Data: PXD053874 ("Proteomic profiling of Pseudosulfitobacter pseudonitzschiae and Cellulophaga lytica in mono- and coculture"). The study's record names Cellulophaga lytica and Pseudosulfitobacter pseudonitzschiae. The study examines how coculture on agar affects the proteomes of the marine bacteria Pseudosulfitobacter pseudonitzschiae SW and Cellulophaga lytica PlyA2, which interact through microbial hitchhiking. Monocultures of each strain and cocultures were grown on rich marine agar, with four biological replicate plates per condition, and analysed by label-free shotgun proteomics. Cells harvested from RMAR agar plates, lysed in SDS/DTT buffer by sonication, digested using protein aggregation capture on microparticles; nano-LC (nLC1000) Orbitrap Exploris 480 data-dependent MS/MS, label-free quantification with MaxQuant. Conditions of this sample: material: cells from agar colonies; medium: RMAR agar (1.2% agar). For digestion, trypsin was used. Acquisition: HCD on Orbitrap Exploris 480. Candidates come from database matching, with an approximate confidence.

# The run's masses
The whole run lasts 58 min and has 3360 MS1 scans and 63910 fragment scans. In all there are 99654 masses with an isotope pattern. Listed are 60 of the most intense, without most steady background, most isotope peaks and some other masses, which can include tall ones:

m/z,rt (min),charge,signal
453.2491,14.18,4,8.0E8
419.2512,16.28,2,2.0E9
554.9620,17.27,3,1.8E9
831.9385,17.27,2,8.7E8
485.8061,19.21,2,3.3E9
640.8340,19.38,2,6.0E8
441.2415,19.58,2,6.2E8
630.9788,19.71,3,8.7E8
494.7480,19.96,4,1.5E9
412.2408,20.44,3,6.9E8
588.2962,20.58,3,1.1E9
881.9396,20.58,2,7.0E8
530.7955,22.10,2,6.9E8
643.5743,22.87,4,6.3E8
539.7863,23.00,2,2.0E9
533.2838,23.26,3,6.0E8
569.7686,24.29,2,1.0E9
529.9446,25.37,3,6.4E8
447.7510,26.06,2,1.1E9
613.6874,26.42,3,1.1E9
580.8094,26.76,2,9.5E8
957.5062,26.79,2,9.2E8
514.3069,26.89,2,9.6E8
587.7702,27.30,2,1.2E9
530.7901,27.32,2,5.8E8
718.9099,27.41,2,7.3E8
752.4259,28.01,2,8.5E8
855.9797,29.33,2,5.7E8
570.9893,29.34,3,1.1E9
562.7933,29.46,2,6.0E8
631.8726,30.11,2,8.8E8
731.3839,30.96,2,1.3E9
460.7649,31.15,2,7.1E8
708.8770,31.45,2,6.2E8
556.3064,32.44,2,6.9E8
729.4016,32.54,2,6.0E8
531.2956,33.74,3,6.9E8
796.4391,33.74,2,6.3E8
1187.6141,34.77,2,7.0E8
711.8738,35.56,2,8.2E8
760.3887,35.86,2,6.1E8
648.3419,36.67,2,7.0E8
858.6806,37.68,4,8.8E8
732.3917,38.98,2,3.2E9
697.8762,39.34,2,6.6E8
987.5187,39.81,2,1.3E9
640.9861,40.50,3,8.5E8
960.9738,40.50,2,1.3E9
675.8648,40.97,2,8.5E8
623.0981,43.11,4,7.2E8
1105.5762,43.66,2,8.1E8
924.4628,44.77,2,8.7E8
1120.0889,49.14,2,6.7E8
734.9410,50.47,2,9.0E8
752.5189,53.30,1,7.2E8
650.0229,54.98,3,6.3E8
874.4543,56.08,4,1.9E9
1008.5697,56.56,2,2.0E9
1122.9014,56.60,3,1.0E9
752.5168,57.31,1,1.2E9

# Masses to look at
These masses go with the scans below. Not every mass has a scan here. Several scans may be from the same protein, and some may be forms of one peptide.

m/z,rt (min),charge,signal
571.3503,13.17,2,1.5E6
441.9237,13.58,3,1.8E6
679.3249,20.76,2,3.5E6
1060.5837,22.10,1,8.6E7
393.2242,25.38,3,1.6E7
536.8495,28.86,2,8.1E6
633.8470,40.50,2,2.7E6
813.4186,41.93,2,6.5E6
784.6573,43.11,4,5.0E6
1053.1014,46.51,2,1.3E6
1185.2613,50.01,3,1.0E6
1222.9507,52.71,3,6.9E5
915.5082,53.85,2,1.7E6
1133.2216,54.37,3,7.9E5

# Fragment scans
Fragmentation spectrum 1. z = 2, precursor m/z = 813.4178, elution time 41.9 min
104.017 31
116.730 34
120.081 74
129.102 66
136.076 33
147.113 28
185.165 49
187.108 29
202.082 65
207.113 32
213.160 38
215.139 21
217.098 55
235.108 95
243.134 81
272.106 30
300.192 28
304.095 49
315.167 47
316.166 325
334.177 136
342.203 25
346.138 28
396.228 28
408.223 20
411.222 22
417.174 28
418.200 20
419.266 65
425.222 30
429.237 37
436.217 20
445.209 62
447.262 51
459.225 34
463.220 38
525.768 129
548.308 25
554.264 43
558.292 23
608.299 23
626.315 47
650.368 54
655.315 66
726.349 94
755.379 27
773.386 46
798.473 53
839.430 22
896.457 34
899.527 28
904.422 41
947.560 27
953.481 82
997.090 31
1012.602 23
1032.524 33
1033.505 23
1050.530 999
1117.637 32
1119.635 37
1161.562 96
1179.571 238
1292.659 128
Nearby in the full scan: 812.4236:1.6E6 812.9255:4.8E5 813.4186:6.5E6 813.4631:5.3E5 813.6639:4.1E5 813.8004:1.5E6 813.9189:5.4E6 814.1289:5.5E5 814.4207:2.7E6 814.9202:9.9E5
Top candidate: FSVIEPGGIATEFMK
Estimated probability: 0.99
Protein: Short-chain dehydrogenase/reductase SDR (Celly_1429, F0RHZ2)
Peaks accounted for:
  147.113 y_1
  425.222 y_3
  554.264 y_4
  655.315 y_5
  726.349 y_6
  839.430 y_7
  896.457 y_8
  953.481 y_9
  1050.530 y_10
  525.768 y_10^2
  1179.571 y_11
  1292.659 y_12
  235.108 b_2
  334.177 b_3
  447.262 b_4
  129.102 y_1-H2O
  1032.524 y_10-H2O
  1033.505 y_10-NH3
  1161.562 y_11-H2O
  217.098 b_2-H2O
  316.166 b_3-H2O
  558.292 b_5-H2O
  207.113 a_2
  419.266 a_4
  185.165 int VI-CO
  187.108 int SV
  213.160 int VI
  215.139 int IE-CO
  243.134 int IE
  300.192 int SVI
  342.203 int VIE
  429.237 int SVIE
  120.081 immonium F

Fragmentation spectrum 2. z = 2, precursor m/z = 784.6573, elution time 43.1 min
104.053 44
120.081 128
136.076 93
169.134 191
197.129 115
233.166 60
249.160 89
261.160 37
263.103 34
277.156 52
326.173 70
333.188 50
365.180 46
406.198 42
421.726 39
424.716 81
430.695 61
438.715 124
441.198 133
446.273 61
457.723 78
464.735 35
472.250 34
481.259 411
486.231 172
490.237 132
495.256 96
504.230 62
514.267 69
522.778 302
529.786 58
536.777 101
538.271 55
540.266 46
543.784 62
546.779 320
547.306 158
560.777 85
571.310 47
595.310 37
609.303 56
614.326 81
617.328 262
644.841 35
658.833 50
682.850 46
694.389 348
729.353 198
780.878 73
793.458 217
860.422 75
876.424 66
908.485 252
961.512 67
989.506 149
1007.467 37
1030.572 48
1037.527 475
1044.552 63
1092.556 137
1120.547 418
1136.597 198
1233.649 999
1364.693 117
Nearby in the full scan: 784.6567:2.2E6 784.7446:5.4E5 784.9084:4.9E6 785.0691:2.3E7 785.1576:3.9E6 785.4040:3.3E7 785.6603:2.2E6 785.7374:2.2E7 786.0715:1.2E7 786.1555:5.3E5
Top candidate: not identified

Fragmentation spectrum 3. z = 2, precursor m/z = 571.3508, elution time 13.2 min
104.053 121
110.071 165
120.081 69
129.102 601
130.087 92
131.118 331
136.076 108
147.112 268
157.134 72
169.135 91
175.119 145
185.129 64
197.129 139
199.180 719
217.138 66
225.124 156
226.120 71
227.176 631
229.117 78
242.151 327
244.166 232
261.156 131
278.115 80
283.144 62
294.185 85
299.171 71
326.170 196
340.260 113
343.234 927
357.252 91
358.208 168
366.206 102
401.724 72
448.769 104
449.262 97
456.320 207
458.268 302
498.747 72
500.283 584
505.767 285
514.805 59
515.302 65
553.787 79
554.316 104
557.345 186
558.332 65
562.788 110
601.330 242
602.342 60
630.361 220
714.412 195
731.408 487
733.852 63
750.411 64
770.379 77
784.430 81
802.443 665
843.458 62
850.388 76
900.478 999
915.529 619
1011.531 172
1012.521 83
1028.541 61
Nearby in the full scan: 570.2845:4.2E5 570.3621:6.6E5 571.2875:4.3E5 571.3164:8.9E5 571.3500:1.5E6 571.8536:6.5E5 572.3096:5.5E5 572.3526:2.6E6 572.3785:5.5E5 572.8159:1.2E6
Top candidate: LIIATGSKPNK
Estimated probability: 0.99
Protein: Rubredoxin--NAD(+) reductase (Celly_0815, F0RCH0)
Peaks accounted for:
  147.112 y_1
  261.156 y_2
  358.208 y_3
  630.361 y_6
  731.408 y_7
  366.206 y_7^2
  802.443 y_8
  401.724 y_8^2
  915.529 y_9
  458.268 y_9^2
  514.805 y_10^2
  227.176 b_2
  340.260 b_3
  129.102 y_1-H2O
  130.087 y_1-NH3
  784.430 y_8-H2O
  449.262 y_9-H2O^2
  199.180 a_2
  515.302 y_10^2+i
Probable second peptide in the scan: LQGEITPQGAK (2+, m/z 571.32): b_2 242.151, b_3 299.171, y_5 500.283, y_6 601.330, y_7 714.412, y_8 843.458, y_9 900.478, y_10 1028.541

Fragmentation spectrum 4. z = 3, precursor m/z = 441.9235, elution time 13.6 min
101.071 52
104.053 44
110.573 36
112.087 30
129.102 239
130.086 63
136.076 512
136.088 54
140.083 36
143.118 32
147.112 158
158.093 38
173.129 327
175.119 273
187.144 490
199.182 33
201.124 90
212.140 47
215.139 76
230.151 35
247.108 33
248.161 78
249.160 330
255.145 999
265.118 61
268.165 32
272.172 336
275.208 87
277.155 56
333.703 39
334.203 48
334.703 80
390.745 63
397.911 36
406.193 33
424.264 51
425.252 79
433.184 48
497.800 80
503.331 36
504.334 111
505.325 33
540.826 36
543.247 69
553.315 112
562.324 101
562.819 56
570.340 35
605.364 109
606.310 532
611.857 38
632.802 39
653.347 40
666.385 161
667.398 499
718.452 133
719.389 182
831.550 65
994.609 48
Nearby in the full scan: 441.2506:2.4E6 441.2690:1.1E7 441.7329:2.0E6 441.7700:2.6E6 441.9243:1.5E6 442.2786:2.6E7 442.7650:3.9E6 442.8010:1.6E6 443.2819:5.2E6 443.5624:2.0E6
Top candidate: TVEYIISKDKK
Estimated probability: 0.99
Protein: Short-chain dehydrogenase/reductase SDR (Celly_1429, F0RHZ2)
Peaks accounted for:
  147.112 y_1
  275.208 y_2
  605.364 y_5
  718.452 y_6
  994.609 y_8
  497.800 y_8^2
  562.324 y_9^2
  611.857 y_10^2
  201.124 b_2
  606.310 b_5
  719.389 b_6
  129.102 y_1-H2O
  130.086 y_1-NH3
  553.315 y_9-H2O^2
  173.129 a_2
  136.076 immonium Y

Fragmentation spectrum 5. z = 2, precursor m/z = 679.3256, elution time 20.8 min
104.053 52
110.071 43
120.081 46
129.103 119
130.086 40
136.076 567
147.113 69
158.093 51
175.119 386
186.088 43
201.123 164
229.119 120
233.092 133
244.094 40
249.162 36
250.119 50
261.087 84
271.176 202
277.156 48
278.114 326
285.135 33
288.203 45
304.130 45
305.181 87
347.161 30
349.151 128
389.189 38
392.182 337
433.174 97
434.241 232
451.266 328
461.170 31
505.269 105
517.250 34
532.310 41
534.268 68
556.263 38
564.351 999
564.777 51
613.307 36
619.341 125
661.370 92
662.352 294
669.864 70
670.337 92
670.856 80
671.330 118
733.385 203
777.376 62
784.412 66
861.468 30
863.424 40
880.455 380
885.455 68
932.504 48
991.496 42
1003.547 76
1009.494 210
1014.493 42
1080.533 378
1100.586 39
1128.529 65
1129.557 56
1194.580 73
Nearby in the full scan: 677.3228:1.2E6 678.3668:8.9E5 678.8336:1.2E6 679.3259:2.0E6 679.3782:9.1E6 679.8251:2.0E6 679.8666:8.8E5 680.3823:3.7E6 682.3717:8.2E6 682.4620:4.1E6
Top candidate: YNAEFNSNLSAK
Estimated probability: 0.99
Protein: Rubredoxin--NAD(+) reductase (Celly_0815, F0RCH0)
Peaks accounted for:
  147.113 y_1
  305.181 y_3
  532.310 y_5
  619.341 y_6
  733.385 y_7
  880.455 y_8
  1009.494 y_9
  1080.533 y_10
  1194.580 y_11
  278.114 b_2
  349.151 b_3
  129.103 y_1-H2O
  130.086 y_1-NH3
  201.123 y_2-NH3
  863.424 y_8-NH3
  261.087 b_2-NH3
  461.170 b_4-NH3
  250.119 a_2
  120.081 immonium F
  136.076 immonium Y

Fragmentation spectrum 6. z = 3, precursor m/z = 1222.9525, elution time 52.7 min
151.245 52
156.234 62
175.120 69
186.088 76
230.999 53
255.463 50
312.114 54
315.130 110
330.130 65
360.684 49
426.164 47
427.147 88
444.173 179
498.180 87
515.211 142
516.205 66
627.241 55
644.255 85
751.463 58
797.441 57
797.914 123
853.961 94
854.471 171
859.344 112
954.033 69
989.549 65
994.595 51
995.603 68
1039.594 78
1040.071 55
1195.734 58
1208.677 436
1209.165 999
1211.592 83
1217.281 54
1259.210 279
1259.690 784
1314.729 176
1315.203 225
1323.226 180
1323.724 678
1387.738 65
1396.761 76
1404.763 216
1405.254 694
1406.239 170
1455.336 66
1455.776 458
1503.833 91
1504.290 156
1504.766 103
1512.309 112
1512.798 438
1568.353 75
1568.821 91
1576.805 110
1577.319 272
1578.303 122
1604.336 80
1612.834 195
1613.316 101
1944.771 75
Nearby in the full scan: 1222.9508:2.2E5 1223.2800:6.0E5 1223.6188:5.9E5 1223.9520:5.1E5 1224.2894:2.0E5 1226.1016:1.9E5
Top candidate: ANEEAENTYQTPLEVATVIANVAEDENPPLRIR
Estimated probability: 0.90
Protein: Short-chain dehydrogenase/reductase SDR (Celly_1429, F0RHZ2)
Peaks accounted for:
  175.120 y_1
  994.595 y_8
  797.441 y_14^2
  853.961 y_15^2
  954.033 y_17^2
  989.549 y_18^2
  1208.677 y_22^2
  1259.210 y_23^2
  1323.226 y_24^2
  1404.763 y_25^2
  1512.309 y_27^2
  1576.805 y_28^2
  186.088 b_2
  315.130 b_3
  444.173 b_4
  515.211 b_5
  644.255 b_6
  859.344 b_8
  1504.766 y_13-H2O
  1314.729 y_24-NH3^2
  426.164 b_4-H2O
  427.147 b_4-NH3
  498.180 b_5-NH3
  627.241 b_6-NH3
  1217.281 precursor-NH3^3
  330.130 int EEA
  1405.254 y_25^2+i
  1577.319 y_28^2+i

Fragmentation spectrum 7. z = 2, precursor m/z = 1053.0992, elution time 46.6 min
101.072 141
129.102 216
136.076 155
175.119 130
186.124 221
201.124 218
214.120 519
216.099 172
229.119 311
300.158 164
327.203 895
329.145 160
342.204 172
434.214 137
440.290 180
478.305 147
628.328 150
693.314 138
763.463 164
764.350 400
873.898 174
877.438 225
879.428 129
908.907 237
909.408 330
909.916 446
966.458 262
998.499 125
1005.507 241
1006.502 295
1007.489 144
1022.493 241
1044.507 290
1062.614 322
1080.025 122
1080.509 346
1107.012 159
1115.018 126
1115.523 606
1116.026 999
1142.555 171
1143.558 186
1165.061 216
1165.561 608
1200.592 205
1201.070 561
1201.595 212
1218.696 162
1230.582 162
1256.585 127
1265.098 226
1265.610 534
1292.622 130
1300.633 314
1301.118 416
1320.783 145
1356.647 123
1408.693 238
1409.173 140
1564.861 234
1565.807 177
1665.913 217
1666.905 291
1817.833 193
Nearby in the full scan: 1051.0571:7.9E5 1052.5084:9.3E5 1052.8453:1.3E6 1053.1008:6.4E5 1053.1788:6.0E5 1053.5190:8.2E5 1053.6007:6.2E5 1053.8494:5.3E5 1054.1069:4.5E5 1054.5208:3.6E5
Top candidate: NVLITGTSTGVGLETAILFAK
Estimated probability: 0.90
Protein: Short-chain dehydrogenase/reductase SDR (Celly_1429, F0RHZ2)
Peaks accounted for:
  478.305 y_4
  763.463 y_7
  1062.614 y_10
  1218.696 y_12
  1564.861 y_16
  1665.913 y_17
  214.120 b_2
  327.203 b_3
  440.290 b_4
  129.102 y_1-H2O
  201.124 y_2-NH3
  186.124 a_2
  1666.905 y_17+i
Probable second peptide in the scan: LDLSQAEAVADLIASDNEASHQIAMQQMR (3+, m/z 1052.51): y_1 175.119, b_2 229.119, b_3 342.204, b_6 628.328, y_5 693.314, y_7 877.438, y_9 1142.555, y_11 1300.633

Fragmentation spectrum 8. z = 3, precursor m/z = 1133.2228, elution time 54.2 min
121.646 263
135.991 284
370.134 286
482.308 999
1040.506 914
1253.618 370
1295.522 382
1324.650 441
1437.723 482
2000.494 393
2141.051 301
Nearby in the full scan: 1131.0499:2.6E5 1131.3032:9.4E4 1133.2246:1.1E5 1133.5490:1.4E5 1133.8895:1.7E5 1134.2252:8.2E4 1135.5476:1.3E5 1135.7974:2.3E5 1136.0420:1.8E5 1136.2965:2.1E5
Top candidate: ANEEAENTYQTPLEVATVIANVAEDENPPLR
Estimated probability: 0.60
Protein: Short-chain dehydrogenase/reductase SDR (Celly_1429, F0RHZ2), if the peptide is right
Peaks accounted for:
  482.308 y_4
  1040.506 y_9
  1253.618 y_11
  1324.650 y_12
  1437.723 y_13

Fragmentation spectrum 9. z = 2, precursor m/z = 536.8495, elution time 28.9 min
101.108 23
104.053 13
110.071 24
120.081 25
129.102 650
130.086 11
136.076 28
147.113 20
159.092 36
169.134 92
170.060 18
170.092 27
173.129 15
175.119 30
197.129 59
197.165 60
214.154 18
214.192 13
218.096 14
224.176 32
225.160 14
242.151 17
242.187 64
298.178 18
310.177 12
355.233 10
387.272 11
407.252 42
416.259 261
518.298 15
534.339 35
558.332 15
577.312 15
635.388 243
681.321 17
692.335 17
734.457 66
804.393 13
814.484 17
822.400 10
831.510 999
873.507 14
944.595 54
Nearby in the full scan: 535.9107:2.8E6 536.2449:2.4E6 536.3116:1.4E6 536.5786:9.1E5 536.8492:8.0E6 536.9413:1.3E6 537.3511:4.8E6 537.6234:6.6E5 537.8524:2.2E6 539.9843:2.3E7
Top candidate: KIPVTFLVR
Estimated probability: 0.99
Protein: Rubredoxin--NAD(+) reductase (Celly_0815, F0RCH0)
Peaks accounted for:
  175.119 y_1
  387.272 y_3
  534.339 y_4
  635.388 y_5
  734.457 y_6
  831.510 y_7
  416.259 y_7^2
  944.595 y_8
  242.187 b_2
  814.484 y_7-NH3
  407.252 y_7-H2O^2
  224.176 b_2-H2O
  225.160 b_2-NH3
  101.108 a_1
  214.192 a_2
  169.134 int PV-CO
  197.129 int PV
  298.178 int PVT
  558.332 int PVTFL
  120.081 immonium F

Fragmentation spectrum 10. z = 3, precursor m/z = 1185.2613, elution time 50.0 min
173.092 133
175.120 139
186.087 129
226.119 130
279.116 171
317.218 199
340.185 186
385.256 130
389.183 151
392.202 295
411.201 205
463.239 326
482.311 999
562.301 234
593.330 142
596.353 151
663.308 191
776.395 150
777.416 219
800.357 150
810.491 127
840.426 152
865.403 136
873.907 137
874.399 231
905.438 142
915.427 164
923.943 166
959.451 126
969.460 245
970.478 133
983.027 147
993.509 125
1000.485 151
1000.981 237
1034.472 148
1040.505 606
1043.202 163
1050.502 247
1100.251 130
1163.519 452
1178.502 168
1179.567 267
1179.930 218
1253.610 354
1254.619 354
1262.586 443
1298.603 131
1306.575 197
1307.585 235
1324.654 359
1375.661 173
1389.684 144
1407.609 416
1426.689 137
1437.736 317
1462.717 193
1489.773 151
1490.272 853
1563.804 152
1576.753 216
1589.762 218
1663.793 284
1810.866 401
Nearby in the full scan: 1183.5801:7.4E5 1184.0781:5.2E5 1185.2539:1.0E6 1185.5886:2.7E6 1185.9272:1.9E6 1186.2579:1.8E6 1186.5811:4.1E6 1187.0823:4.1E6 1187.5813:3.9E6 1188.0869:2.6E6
Top candidate: RANEEAENTYQTPLEVATVIANVAEDENPPLR
Estimated probability: 0.90
Protein: Short-chain dehydrogenase/reductase SDR (Celly_1429, F0RHZ2)
Peaks accounted for:
  175.120 y_1
  385.256 y_3
  482.311 y_4
  596.353 y_5
  840.426 y_7
  969.460 y_8
  1040.505 y_9
  1253.610 y_11
  1324.654 y_12
  1437.736 y_13
  1663.793 y_30^2
  800.357 b_7
  1178.502 b_10
  1306.575 b_11
  1407.609 b_12
  873.907 b_15^2
  865.403 b_15-NH3^2
  1000.485 b_18-H2O^2
  1000.981 b_18-NH3^2
  1050.502 b_19-NH3^2
  1576.753 b_29-NH3^2
  1179.567 precursor-NH3^3
  173.092 int AT
  186.087 int AN
  340.185 int PLE
  1254.619 y_11+i
  1307.585 b_11+i

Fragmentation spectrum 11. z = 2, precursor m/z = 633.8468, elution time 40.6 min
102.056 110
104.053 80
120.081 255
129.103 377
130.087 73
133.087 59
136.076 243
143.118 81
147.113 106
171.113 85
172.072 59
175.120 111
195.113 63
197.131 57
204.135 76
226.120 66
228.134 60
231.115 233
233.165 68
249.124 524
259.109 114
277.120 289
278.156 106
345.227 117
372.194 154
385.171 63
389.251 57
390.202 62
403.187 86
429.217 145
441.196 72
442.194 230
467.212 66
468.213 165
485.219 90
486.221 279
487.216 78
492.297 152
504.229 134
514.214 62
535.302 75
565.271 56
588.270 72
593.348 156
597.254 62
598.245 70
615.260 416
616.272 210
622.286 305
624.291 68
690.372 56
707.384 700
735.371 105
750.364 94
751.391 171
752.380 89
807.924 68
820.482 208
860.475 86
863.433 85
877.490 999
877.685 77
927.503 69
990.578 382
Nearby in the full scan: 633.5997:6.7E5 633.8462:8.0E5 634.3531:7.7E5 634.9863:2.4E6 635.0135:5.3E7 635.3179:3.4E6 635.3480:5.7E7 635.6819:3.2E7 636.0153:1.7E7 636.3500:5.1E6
Top candidate: EFLGINTFGIR
Estimated probability: 0.99
Protein: Rubredoxin--NAD(+) reductase (Celly_0815, F0RCH0)
Peaks accounted for:
  175.120 y_1
  345.227 y_3
  492.297 y_4
  593.348 y_5
  707.384 y_6
  820.482 y_7
  877.490 y_8
  990.578 y_9
  277.120 b_2
  390.202 b_3
  690.372 y_6-NH3
  860.475 y_8-NH3
  259.109 b_2-H2O
  372.194 b_3-H2O
  429.217 b_4-H2O
  102.056 a_1
  249.124 a_2
  143.118 int LG-CO
  171.113 int LG
  228.134 int IN
  120.081 immonium F

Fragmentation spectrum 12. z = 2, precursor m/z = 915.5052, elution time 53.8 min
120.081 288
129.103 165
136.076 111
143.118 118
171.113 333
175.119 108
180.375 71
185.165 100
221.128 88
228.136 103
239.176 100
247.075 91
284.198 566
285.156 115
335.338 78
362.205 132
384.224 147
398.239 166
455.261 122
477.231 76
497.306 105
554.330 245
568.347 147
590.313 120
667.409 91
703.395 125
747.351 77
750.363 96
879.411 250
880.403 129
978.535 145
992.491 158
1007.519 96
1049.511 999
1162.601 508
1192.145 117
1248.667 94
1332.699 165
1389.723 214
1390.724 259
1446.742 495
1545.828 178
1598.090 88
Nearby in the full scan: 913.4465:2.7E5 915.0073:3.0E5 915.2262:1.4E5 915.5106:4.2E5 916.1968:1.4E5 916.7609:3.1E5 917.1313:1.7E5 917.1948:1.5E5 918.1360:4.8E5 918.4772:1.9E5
Top candidate: AVIVGGGLIGIEMAEMLR at M+1
Estimated probability: 0.99
Protein: Rubredoxin--NAD(+) reductase (Celly_0815, F0RCH0)
Peaks accounted for:
  175.119 y_1
  750.363 y_6
  879.411 y_7
  992.491 y_8
  1049.511 y_9
  1162.601 y_10
  1332.699 y_12
  1389.723 y_13
  1446.742 y_14
  1545.828 y_15
  171.113 b_2
  284.198 b_3
  497.306 b_6
  554.330 b_7
  667.409 b_8
  143.118 a_2
  228.136 int GGL
  285.156 int GGGL
  1390.724 y_13+i

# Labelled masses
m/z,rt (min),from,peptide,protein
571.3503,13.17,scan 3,LIIATGSKPNK,Rubredoxin--NAD(+) reductase (F0RCH0)
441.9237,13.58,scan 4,TVEYIISKDKK,Short-chain dehydrogenase/reductase SDR (F0RHZ2)
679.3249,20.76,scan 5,YNAEFNSNLSAK,Rubredoxin--NAD(+) reductase (F0RCH0)
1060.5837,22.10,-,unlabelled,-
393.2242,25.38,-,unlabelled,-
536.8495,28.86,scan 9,KIPVTFLVR,Rubredoxin--NAD(+) reductase (F0RCH0)
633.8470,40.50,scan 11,EFLGINTFGIR,Rubredoxin--NAD(+) reductase (F0RCH0)
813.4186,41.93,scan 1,FSVIEPGGIATEFMK,Short-chain dehydrogenase/reductase SDR (F0RHZ2)
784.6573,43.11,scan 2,unlabelled,-
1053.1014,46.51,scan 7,NVLITGTSTGVGLETAILFAK,Short-chain dehydrogenase/reductase SDR (F0RHZ2)
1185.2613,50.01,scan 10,RANEEAENTYQTPLEVATVIANVAEDENPPLR,Short-chain dehydrogenase/reductase SDR (F0RHZ2)
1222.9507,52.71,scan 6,ANEEAENTYQTPLEVATVIANVAEDENPPLRIR,Short-chain dehydrogenase/reductase SDR (F0RHZ2)
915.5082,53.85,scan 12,AVIVGGGLIGIEMAEMLR at M+1,Rubredoxin--NAD(+) reductase (F0RCH0)
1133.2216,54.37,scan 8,ANEEAENTYQTPLEVATVIANVAEDENPPLR (uncertain),"Short-chain dehydrogenase/reductase SDR (F0RHZ2), if the peptide is right"

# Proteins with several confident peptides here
- Scans 1, 4, 6, 7 and 10: 5 peptides of Short-chain dehydrogenase/reductase SDR (Celly_1429, F0RHZ2). These scans cover residues 14-34, 79-89, 187-201 and 232-265 of its 296 residues. Scan 8 may belong here too.
- Scans 3, 5, 9, 11 and 12: 5 peptides of Rubredoxin--NAD(+) reductase (Celly_0815, F0RCH0). These scans cover residues 99-109, 145-162, 165-173, 371-381 and 425-436 of its 447 residues.